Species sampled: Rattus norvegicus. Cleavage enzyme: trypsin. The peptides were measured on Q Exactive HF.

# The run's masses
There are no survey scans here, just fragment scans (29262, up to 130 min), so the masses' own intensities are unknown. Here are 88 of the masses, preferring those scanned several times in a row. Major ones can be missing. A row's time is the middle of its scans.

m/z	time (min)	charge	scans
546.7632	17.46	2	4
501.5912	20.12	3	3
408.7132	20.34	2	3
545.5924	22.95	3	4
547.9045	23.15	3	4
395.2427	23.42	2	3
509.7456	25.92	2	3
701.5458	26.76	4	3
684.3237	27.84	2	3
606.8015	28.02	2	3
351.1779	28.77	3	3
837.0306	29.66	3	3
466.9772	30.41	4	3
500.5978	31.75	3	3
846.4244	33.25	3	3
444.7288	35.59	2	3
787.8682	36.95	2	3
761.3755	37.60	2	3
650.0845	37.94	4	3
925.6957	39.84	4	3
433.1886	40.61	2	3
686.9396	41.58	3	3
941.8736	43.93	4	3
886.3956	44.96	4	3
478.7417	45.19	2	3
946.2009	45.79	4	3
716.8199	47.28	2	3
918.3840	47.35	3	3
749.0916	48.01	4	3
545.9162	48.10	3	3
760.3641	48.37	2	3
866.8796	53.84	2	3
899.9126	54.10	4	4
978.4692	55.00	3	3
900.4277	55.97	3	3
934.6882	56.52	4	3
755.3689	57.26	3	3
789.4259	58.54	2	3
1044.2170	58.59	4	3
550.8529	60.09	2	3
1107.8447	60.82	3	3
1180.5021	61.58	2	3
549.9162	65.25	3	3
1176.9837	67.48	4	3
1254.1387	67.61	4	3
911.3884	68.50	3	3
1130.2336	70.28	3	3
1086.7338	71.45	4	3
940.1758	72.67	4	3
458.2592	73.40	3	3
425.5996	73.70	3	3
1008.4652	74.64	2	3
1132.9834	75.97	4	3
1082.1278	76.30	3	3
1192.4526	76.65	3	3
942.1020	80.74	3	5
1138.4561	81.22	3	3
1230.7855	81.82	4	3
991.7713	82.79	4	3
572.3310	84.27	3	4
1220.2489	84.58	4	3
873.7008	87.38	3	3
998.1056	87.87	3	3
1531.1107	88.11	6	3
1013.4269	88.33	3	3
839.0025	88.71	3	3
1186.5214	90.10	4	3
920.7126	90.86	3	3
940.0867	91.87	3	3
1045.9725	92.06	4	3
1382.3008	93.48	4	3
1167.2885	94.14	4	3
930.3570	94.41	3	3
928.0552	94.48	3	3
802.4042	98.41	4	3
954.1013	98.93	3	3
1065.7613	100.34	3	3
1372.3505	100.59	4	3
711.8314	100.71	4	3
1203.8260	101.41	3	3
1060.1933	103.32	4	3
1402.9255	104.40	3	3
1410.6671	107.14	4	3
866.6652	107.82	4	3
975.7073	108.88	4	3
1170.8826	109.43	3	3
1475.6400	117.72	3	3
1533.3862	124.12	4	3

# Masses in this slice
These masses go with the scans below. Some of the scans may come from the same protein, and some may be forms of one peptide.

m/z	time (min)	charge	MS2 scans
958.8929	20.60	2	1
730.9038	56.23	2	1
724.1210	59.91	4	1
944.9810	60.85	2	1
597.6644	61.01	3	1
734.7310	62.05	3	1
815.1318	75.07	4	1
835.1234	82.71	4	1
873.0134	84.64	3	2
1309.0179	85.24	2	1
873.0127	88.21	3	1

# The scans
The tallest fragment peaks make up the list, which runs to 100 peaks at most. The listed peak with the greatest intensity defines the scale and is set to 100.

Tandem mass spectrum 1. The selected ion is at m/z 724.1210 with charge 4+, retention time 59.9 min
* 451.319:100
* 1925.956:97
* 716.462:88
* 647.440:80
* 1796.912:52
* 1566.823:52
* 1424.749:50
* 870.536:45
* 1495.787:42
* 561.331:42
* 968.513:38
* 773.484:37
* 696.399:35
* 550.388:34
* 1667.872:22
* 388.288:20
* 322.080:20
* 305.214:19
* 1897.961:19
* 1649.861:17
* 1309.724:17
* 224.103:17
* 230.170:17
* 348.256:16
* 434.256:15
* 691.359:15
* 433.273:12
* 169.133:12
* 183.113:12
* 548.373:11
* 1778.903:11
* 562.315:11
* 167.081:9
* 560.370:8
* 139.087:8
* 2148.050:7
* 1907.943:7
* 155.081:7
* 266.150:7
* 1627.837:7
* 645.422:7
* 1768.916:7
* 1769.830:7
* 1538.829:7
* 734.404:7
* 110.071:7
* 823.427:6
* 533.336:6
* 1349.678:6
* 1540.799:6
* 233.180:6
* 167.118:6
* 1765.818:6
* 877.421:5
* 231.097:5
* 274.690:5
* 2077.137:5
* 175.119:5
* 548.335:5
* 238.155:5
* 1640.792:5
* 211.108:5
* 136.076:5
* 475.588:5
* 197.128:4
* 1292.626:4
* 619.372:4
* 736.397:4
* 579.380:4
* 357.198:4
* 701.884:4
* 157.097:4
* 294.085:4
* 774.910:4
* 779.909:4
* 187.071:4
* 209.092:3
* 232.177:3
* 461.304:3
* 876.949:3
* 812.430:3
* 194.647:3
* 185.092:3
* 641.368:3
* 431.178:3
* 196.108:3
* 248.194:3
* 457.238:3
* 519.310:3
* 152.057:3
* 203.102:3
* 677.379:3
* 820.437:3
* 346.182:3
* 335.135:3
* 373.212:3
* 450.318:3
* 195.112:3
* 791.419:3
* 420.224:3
Proposed peptide: (+304.21)-EQEGEK(+304.21)DAATEEPGS(+79.97)PVK(+304.21)
Estimated confidence: 99%
Protein: Beta-adducin (Add2, Q05764)
Peak identities:
451.32  y1
550.39  y2
647.44  y3
968.51  y6
434.26  b1
562.32  b2
691.36  b3
877.42  b5
1309.72  b6
1424.75  b7
1495.79  b8
1566.82  b9
1667.87  b10
1796.91  b11
1925.96  b12
716.46  y4-H3PO4
773.48  y5-H3PO4
870.54  y6-H3PO4
774.91  b9-H2O++
1649.86  b10-H2O
1778.90  b11-H2O
1907.94  b12-H2O
1538.83  a9
1768.92  a11
1897.96  a12
155.08  internal PG
169.13  internal PV-CO
187.07  internal EG
197.13  internal PV
203.10  internal TE-CO
231.10  internal TE
322.08  internal PGS(+79.97)
431.18  internal ATEE
548.34  internal K(+304.21)D
619.37  internal GEK(+304.21)
677.38  internal EK(+304.21)D
734.40  internal GEK(+304.21)D
305.21  whole tag

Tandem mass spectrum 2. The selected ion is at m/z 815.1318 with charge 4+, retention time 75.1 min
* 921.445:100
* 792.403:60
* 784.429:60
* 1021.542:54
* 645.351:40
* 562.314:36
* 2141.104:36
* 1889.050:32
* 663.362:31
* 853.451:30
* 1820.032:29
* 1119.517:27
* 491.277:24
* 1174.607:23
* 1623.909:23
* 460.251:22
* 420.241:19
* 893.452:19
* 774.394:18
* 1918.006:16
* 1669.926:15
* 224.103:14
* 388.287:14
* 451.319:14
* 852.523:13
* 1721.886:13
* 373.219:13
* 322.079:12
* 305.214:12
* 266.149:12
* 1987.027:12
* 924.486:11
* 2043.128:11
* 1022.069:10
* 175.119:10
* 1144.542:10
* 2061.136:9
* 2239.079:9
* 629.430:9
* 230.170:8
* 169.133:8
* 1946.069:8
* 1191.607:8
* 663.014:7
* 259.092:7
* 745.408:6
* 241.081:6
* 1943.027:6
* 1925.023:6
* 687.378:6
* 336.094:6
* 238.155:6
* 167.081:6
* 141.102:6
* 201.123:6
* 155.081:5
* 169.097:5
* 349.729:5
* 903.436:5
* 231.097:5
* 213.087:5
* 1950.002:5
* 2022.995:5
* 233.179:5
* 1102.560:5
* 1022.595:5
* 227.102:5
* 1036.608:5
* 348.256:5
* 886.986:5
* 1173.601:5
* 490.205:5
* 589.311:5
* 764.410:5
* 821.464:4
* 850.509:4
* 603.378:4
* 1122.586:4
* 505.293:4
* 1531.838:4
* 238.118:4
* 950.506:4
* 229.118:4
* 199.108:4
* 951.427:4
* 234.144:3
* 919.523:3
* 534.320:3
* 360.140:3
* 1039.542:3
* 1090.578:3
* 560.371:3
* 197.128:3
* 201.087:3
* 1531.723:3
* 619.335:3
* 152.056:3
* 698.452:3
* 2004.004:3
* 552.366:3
Proposed peptide: (+304.21)-DAATEEPGS(+79.97)PVK(+304.21)S(+79.97)TPAS(+79.97)PVQSPTR
Estimated confidence: 90%
Other contenders: (+304.21)-DAATEEPGS(+79.97)PVK(+304.21)ST(+79.97)PAS(+79.97)PVQSPTR - 5%
The site of the modification is ambiguous.
Protein: Beta-adducin (Add2, Q05764)
Peak identities (top candidate):
175.12  y1
373.22  y3
460.25  y4
687.38  y6
784.43  y7
951.43  y8
1119.52  y10
420.24  b1
491.28  b2
562.31  b3
663.36  b4
792.40  b5
921.45  b6
853.45  y8-H3PO4
924.49  y9-H3PO4
1021.54  y10-H3PO4
1122.59  y11-H3PO4
1721.89  y13-H3PO4
1918.01  y15-H3PO4
2239.08  y18-H3PO4
645.35  b4-H2O
774.39  b5-H2O
903.44  b6-H2O
1144.54  b9-H3PO4
886.99  b12-H3PO4++
534.32  a3
764.41  a5
893.45  a6
141.10  internal PA-CO
155.08  internal PG
169.10  internal PA
169.13  internal PV-CO
197.13  internal PV
199.11  internal TP
213.09  internal TE-H2O
227.10  internal EP
231.10  internal TE
241.08  internal EE-H2O
259.09  internal EE
322.08  internal PGS(+79.97)
336.09  internal PAS(+79.97)
360.14  internal TEE
629.43  internal PVK(+304.21)
950.51  internal PGS(+79.97)PVK(+304.21)
305.21  whole tag

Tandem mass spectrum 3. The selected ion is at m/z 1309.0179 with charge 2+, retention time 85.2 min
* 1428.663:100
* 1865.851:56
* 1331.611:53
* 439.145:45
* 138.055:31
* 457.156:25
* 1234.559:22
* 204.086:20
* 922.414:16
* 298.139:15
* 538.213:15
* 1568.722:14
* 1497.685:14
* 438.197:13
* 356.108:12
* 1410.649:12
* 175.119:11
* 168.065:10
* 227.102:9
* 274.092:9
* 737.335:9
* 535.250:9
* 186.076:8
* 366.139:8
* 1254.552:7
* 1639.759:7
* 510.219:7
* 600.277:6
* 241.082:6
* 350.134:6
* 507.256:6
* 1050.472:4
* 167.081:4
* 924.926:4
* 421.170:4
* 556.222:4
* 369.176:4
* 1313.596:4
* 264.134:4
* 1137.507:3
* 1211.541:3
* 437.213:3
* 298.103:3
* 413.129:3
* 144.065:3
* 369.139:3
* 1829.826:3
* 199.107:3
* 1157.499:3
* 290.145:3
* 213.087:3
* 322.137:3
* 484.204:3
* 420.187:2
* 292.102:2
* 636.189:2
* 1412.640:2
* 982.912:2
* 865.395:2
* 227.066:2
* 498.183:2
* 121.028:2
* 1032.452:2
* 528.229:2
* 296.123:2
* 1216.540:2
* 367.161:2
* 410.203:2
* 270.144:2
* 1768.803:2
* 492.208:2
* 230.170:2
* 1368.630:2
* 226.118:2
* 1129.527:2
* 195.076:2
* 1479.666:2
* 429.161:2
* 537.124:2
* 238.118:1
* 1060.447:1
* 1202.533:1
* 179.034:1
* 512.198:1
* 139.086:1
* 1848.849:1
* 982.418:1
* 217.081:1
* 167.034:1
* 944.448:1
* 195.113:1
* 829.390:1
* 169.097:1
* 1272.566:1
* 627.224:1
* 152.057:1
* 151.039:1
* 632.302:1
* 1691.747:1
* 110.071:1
Proposed peptide: (+42.01)-S(+79.97)EDTVPEAAS(+79.97)PPPSQGQHYFDR
Estimated confidence: 95%
Protein: Beta-adducin (Add2, Q05764)
Peak identities:
175.12  y1
290.15  y2
437.21  y3
600.28  y4
737.34  y5
865.40  y6
922.41  y7
1050.47  y8
1137.51  y9
1234.56  y10
1331.61  y11
1428.66  y12
982.42  y17++
420.19  y3-NH3
1216.54  y10-H2O
1313.60  y11-H2O
1410.65  y12-H2O
1497.69  y13-H3PO4
1568.72  y14-H3PO4
1639.76  y15-H3PO4
1768.80  y16-H3PO4
1865.85  y17-H3PO4
241.08  b2-H3PO4
356.11  b3-H3PO4
457.16  b4-H3PO4
537.12  b4-H2O
556.22  b5-H3PO4
636.19  b5-H2O
195.11  internal PP
199.11  internal PE-CO
217.08  internal DT
227.10  internal PE
298.14  internal PEA
369.18  internal PEAA
410.20  internal PPSQ
507.26  internal PPPSQ
110.07  H immonium
982.91  y17++ isotope

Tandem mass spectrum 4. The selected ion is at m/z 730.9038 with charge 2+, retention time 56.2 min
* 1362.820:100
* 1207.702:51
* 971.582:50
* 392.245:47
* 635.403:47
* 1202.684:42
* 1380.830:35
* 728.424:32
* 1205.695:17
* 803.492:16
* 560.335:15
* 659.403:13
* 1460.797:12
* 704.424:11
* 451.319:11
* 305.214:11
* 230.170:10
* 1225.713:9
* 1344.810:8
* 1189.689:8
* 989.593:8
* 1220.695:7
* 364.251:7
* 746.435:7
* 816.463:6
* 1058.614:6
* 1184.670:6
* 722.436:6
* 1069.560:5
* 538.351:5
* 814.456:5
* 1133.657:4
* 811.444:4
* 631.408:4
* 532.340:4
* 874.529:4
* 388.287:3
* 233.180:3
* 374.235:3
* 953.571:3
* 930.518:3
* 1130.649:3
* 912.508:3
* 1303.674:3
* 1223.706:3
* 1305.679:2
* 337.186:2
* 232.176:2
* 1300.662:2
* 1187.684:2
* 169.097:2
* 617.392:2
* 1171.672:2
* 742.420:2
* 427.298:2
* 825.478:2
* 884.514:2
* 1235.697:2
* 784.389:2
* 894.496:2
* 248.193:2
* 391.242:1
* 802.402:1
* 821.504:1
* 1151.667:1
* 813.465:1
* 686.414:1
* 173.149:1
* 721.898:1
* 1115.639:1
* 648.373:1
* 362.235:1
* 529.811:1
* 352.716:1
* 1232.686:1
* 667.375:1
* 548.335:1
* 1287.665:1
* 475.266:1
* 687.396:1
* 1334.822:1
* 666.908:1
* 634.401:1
Proposed peptide: (+304.21)-SPAVS(+79.97)PSK(+304.21)
Estimated confidence: 99%
Protein: Beta-adducin (Add2, Q05764)
Peak identities:
451.32  y1
538.35  y2
635.40  y3
802.40  y4
1069.56  y7
392.25  b1
560.34  b3
659.40  b4
617.39  y3-H2O
704.42  y4-H3PO4
784.39  y4-H2O
352.72  y4-H3PO4++
803.49  y5-H3PO4
874.53  y6-H3PO4
971.58  y7-H3PO4
728.42  b5-H3PO4
825.48  b6-H3PO4
912.51  b7-H3PO4
364.25  a1
532.34  a3
631.41  a4
721.90  p-H2O++
1460.80  p
305.21  whole tag

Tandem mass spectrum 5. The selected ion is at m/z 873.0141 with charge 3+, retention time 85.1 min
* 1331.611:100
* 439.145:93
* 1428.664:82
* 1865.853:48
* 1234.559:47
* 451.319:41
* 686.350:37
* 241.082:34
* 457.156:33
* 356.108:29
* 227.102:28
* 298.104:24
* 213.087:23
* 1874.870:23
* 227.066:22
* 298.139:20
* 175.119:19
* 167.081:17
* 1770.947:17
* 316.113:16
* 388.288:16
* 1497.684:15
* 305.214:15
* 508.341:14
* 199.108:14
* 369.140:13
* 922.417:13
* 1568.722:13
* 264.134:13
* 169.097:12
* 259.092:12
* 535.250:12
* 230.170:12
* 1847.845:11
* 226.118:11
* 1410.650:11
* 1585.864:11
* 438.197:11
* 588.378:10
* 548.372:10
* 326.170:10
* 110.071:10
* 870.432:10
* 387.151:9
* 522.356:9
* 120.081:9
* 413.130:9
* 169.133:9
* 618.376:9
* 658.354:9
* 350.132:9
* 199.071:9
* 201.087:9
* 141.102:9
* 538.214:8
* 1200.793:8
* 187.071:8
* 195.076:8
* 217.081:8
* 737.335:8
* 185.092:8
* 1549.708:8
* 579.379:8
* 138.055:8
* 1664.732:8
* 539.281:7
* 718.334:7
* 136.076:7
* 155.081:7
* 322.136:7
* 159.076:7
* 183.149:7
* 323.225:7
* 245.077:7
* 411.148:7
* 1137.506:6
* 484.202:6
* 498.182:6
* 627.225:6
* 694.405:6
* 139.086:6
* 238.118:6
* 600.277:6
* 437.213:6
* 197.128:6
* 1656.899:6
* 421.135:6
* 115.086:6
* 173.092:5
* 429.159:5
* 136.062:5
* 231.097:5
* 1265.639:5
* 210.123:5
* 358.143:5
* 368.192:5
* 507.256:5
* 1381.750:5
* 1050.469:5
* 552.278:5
The same neutral mass as scan 3, in a different charge state and at about the same time. The peaks in common include that scan's y4, y5, y7, y8, y9, y10, y11 and y12.
Proposed peptide: (+42.01)-S(+79.97)EDTVPEAAS(+79.97)PPPSQGQHYFDR
Estimated confidence: 80%
Other contenders: (+42.01)-SEDT(+79.97)VPEAAS(+79.97)PPPSQGQHYFDR - 20%
The site of the modification is ambiguous.
Protein: Beta-adducin (Add2, Q05764)
Peak identities (top candidate):
175.12  y1
437.21  y3
600.28  y4
737.34  y5
922.42  y7
1050.47  y8
1137.51  y9
1234.56  y10
1331.61  y11
1428.66  y12
1410.65  y12-H2O
1497.68  y13-H3PO4
1568.72  y14-H3PO4
1865.85  y17-H3PO4
241.08  b2-H3PO4
356.11  b3-H3PO4
457.16  b4-H3PO4
298.14  internal PEA
326.17  internal VPE
507.26  internal PPPSQ
110.07  H immonium
120.08  F immonium
136.08  Y immonium

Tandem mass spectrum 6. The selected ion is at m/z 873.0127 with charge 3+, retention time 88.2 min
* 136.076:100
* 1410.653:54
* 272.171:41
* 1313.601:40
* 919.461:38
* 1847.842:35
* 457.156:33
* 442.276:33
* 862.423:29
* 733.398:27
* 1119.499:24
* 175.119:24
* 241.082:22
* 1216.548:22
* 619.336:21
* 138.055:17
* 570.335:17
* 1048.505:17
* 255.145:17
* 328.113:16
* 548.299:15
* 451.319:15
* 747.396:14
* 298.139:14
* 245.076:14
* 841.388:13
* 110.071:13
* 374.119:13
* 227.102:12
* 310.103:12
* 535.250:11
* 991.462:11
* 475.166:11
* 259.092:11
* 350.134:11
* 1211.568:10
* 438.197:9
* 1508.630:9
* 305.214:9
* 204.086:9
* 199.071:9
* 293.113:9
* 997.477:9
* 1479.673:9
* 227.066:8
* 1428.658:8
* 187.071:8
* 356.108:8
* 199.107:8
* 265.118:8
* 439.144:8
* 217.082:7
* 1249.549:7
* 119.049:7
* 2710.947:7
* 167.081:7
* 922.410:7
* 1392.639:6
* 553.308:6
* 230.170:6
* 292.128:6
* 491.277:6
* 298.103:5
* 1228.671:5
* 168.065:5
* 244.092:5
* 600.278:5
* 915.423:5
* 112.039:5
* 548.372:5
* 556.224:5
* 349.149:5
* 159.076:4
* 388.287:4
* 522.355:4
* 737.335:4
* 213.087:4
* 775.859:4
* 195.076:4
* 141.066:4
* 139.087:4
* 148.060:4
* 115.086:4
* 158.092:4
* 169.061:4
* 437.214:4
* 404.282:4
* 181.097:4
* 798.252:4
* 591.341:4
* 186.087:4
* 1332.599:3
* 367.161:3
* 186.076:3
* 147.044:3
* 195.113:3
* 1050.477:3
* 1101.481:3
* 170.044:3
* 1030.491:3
The same neutral mass as scan 3, at another charge, but 3 min later. A modification may sit on another residue here, which would move the fragments between the two sites. Recurring here: scan 3's y1, y3, y4, y5, y7 and y8.
Proposed peptide: (+42.01)-SEDTVPEAAS(+79.97)PPPS(+79.97)QGQHYFDR
Estimated confidence: 99%
Protein: Beta-adducin (Add2, Q05764)
Peak identities:
175.12  y1
437.21  y3
600.28  y4
737.34  y5
922.41  y7
1050.48  y8
1508.63  y12
259.09  b2
374.12  b3
475.17  b4
158.09  y1-NH3
292.13  y4-NH3++
1119.50  y9-H3PO4
1216.55  y10-H3PO4
1313.60  y11-H3PO4
1410.65  y12-H3PO4
241.08  b2-H2O
356.11  b3-H2O
457.16  b4-H2O
556.22  b5-H2O
298.14  internal PEA
110.07  H immonium
136.08  Y immonium

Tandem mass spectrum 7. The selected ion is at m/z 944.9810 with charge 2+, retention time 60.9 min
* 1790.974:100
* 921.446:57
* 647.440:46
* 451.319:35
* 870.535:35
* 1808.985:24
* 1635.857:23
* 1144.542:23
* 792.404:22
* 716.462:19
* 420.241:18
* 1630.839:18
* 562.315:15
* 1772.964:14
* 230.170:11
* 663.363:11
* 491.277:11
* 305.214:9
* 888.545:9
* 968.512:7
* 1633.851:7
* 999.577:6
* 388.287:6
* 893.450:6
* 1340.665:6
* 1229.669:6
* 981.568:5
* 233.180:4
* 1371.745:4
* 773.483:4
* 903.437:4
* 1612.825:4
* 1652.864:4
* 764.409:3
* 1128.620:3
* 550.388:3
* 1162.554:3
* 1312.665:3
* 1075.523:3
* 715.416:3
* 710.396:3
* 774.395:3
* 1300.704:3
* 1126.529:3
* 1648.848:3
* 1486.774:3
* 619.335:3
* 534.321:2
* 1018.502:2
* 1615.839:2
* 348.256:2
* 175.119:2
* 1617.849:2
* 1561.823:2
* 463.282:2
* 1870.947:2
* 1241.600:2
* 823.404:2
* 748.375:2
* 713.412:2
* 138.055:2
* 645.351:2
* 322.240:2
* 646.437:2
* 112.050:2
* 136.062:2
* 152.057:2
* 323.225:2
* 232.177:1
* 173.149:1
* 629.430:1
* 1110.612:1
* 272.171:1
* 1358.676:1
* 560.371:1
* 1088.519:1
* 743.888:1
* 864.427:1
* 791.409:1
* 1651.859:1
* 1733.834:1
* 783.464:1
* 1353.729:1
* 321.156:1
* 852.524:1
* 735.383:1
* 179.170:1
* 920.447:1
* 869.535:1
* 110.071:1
Relative to scan 1, this peptide measures about 1004.51 Da lighter. Recurring here: scan 1's y1, y2, y3 and y6. Moved by the same mass: scan 1's b7 to 420.24 (b1 here), b8 to 491.28 (b2 here), b9 to 562.32 (b3 here), b10 to 663.36 (b4 here), b11 to 792.40 (b5 here).
Proposed peptide: (+304.21)-DAATEEPGS(+79.97)PVK(+304.21)
Estimated confidence: 99%
Protein: Beta-adducin (Add2, Q05764)
Peak identities:
451.32  y1
550.39  y2
647.44  y3
968.51  y6
420.24  b1
491.28  b2
562.32  b3
663.36  b4
792.40  b5
921.45  b6
1018.50  b7
1075.52  b8
629.43  y3-H2O
716.46  y4-H3PO4
773.48  y5-H3PO4
870.54  y6-H3PO4
999.58  y7-H3PO4
1128.62  y8-H3PO4
1229.67  y9-H3PO4
1300.70  y10-H3PO4
1371.75  y11-H3PO4
645.35  b4-H2O
774.40  b5-H2O
903.44  b6-H2O
1144.54  b9-H3PO4
1241.60  b10-H3PO4
1340.67  b11-H3PO4
463.28  a2
534.32  a3
764.41  a5
893.45  a6
305.21  whole tag

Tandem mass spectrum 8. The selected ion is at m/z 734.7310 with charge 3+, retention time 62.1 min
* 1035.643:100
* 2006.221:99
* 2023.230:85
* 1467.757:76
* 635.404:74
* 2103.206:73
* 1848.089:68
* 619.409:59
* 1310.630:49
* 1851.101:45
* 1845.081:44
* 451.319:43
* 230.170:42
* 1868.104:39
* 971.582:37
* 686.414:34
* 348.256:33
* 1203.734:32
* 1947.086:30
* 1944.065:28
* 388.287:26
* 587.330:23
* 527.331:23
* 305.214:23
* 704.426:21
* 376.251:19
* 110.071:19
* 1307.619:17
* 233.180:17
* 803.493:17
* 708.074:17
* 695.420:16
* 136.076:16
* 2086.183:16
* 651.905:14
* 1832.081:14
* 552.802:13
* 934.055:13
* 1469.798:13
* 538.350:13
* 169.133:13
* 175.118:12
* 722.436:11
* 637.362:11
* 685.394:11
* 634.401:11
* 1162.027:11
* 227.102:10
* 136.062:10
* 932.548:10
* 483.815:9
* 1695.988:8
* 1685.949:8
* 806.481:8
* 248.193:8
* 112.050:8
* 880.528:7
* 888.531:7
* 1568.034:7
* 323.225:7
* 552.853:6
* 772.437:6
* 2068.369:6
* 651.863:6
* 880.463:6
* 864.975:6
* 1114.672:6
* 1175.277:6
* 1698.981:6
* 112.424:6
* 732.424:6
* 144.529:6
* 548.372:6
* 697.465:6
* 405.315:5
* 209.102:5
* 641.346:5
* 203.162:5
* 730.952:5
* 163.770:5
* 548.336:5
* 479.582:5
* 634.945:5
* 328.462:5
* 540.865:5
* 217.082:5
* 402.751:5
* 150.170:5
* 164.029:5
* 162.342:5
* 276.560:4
Compared with scan 4, the neutral mass is about 741.38 Da heavier. The peaks in common include scan 4's y1, y2 and y3.
Proposed peptide: (+304.21)-AGTK(+304.21)S(+79.97)PAVS(+79.97)PSK(+304.21)
Estimated confidence: 98%
Protein: Beta-adducin (Add2, Q05764)
Peak identities:
451.32  y1
538.35  y2
635.40  y3
376.25  b1
483.82  b4++
704.43  y4-H3PO4
803.49  y5-H3PO4
971.58  y7-H3PO4
864.98  y11-H3PO4++
1035.64  b5-H3PO4
1203.73  b7-H3PO4
651.91  b8-H3PO4++
1469.80  b9-H3PO4
348.26  a1
305.21  whole tag

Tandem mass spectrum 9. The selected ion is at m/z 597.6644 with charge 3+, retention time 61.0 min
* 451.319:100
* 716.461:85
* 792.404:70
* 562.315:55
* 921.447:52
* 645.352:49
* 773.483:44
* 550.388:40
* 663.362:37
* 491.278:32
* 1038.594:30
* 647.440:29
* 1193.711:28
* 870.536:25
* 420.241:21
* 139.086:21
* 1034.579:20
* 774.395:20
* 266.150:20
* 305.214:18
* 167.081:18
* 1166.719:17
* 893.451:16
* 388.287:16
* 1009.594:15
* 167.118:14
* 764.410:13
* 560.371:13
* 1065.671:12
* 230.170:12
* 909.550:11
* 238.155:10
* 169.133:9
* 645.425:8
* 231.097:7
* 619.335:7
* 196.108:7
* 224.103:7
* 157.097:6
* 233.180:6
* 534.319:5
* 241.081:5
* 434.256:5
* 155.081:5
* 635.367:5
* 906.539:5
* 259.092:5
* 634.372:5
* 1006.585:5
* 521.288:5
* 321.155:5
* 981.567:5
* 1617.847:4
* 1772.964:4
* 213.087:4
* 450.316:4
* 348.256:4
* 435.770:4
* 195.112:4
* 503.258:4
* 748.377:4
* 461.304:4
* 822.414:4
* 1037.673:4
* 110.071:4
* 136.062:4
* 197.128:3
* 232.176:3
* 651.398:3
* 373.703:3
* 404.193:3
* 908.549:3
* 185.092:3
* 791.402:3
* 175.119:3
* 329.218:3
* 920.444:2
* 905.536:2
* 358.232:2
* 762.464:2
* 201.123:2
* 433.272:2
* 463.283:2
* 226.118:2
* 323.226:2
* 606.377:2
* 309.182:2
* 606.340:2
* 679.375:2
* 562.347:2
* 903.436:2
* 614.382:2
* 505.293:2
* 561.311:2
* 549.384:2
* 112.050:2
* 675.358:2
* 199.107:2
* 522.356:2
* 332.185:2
Compared with scan 7, the neutral mass is about 97.98 Da lighter. Shared peaks include that scan's b2, b3, b4, b5, b6, y1, y2 and y3. Moved by the same mass: that scan's y6 to 870.54.
Proposed peptide: (+304.21)-DAATEEPGS(-18.01)PVK(+304.21)
Estimated confidence: 90%
Protein: Beta-adducin (Add2, Q05764)
Peak identities:
451.32  y1
550.39  y2
647.44  y3
716.46  y4
773.48  y5
870.54  y6
435.77  y6++
420.24  b1
491.28  b2
562.32  b3
663.36  b4
792.40  b5
921.45  b6
981.57  y7-H2O
645.35  b4-H2O
774.40  b5-H2O
903.44  b6-H2O
463.28  a2
534.32  a3
635.37  a4
764.41  a5
893.45  a6
139.09  internal S(-18.01)P-CO
155.08  internal PG
167.08  internal S(-18.01)P
169.13  internal PV-CO
197.13  internal PV
213.09  internal TE-H2O
224.10  internal PGS(-18.01)
231.10  internal TE
241.08  internal EE-H2O
259.09  internal EE
266.15  internal S(-18.01)PV
321.16  internal PGS(-18.01)P
305.21  whole tag

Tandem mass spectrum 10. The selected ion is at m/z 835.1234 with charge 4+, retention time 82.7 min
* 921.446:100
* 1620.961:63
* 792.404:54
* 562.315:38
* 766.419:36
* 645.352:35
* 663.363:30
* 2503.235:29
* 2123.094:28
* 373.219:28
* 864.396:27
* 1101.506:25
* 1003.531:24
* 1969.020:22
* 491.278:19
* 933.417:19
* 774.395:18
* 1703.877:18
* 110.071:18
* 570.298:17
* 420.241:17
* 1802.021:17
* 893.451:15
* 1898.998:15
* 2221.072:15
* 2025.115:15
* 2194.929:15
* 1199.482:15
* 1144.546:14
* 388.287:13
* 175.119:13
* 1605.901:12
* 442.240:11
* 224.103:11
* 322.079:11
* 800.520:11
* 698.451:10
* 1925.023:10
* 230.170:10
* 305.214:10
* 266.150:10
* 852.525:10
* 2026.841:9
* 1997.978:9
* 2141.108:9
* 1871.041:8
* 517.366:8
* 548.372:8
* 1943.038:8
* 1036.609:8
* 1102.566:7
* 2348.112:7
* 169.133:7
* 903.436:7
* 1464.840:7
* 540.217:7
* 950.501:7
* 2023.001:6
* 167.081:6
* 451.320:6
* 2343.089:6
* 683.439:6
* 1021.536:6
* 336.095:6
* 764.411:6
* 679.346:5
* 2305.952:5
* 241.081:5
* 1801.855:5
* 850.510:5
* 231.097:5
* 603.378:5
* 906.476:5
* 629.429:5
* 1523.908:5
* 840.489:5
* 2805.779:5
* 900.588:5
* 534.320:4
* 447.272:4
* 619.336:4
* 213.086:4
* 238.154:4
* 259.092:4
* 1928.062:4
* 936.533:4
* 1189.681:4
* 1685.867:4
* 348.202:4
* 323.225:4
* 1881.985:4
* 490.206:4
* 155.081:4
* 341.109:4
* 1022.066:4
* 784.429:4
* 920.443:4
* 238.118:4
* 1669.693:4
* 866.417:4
Relative to scan 2, the neutral mass is about 79.97 Da heavier. Recurring here: scan 2's b1, b2, b3, b4, b5, b6, y1 and y3. Moved by the same mass: that scan's y4 to 540.22, y7 to 864.40, y10 to 1199.48.
Proposed peptide: (+304.21)-DAATEEPGS(+79.97)PVK(+304.21)ST(+79.97)PAS(+79.97)PVQS(+79.97)PTR
Estimated confidence: 70%
Other contenders: (+304.21)-DAATEEPGS(+79.97)PVK(+304.21)S(+79.97)TPAS(+79.97)PVQS(+79.97)PTR - 25%
The site of the modification is ambiguous.
Protein: Beta-adducin (Add2, Q05764)
Peak identities (top candidate):
175.12  y1
373.22  y3
540.22  y4
864.40  y7
1199.48  y10
420.24  b1
491.28  b2
562.32  b3
663.36  b4
792.40  b5
921.45  b6
442.24  y4-H3PO4
570.30  y5-H3PO4
766.42  y7-H3PO4
933.42  y8-H3PO4
1101.51  y10-H3PO4
1801.86  y13-H3PO4
1997.98  y15-H3PO4
645.35  b4-H2O
774.40  b5-H2O
903.44  b6-H2O
1144.55  b9-H3PO4
534.32  a3
764.41  a5
893.45  a6
155.08  internal PG
213.09  internal TE-H2O
231.10  internal TE
241.08  internal EE-H2O
259.09  internal EE
322.08  internal PGS(+79.97)
336.10  internal PAS(+79.97)
629.43  internal PVK(+304.21)
950.50  internal PGS(+79.97)PVK(+304.21)
305.21  whole tag

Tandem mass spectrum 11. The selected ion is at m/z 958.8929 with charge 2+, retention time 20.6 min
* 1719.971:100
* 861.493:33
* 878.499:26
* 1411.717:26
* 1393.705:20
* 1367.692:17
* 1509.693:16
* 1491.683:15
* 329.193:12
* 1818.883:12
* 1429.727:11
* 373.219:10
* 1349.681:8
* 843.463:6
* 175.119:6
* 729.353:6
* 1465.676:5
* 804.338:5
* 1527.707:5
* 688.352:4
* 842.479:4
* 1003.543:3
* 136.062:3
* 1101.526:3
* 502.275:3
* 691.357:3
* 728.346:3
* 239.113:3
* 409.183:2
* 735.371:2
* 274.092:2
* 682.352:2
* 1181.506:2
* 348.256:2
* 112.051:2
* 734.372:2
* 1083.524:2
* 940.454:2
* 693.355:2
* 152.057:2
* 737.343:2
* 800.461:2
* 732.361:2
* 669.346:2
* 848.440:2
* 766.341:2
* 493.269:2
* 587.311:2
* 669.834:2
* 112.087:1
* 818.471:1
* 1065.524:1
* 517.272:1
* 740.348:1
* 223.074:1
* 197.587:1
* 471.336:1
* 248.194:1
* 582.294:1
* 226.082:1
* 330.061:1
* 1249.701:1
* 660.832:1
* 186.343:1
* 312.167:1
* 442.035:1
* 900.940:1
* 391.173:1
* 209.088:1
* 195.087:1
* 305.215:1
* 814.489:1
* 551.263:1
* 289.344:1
Proposed peptide: not identified

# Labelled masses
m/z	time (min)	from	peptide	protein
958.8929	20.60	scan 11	unassigned	-
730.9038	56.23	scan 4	(+304.21)-SPAVS(+79.97)PSK(+304.21)	Add2
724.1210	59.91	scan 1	(+304.21)-EQEGEK(+304.21)DAATEEPGS(+79.97)PVK(+304.21)	Add2
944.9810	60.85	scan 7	(+304.21)-DAATEEPGS(+79.97)PVK(+304.21)	Add2
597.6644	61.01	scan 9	(+304.21)-DAATEEPGS(-18.01)PVK(+304.21)	Add2
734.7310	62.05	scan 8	(+304.21)-AGTK(+304.21)S(+79.97)PAVS(+79.97)PSK(+304.21)	Add2
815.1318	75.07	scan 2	(+304.21)-DAATEEPGS(+79.97)PVK(+304.21)S(+79.97)TPAS(+79.97)PVQSPTR (site uncertain)	Add2
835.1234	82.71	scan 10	(+304.21)-DAATEEPGS(+79.97)PVK(+304.21)ST(+79.97)PAS(+79.97)PVQS(+79.97)PTR (site uncertain)	Add2
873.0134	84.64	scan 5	(+42.01)-S(+79.97)EDTVPEAAS(+79.97)PPPSQGQHYFDR (site uncertain)	Add2
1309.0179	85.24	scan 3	(+42.01)-S(+79.97)EDTVPEAAS(+79.97)PPPSQGQHYFDR	Add2
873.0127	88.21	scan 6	(+42.01)-SEDTVPEAAS(+79.97)PPPS(+79.97)QGQHYFDR	Add2

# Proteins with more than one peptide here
- Scans 1, 2, 3, 4, 5, 6, 7, 8, 9 and 10: 6 peptides of Beta-adducin (Add2, Q05764). These scans cover residues 2-23 and 580-621 of its 725 residues.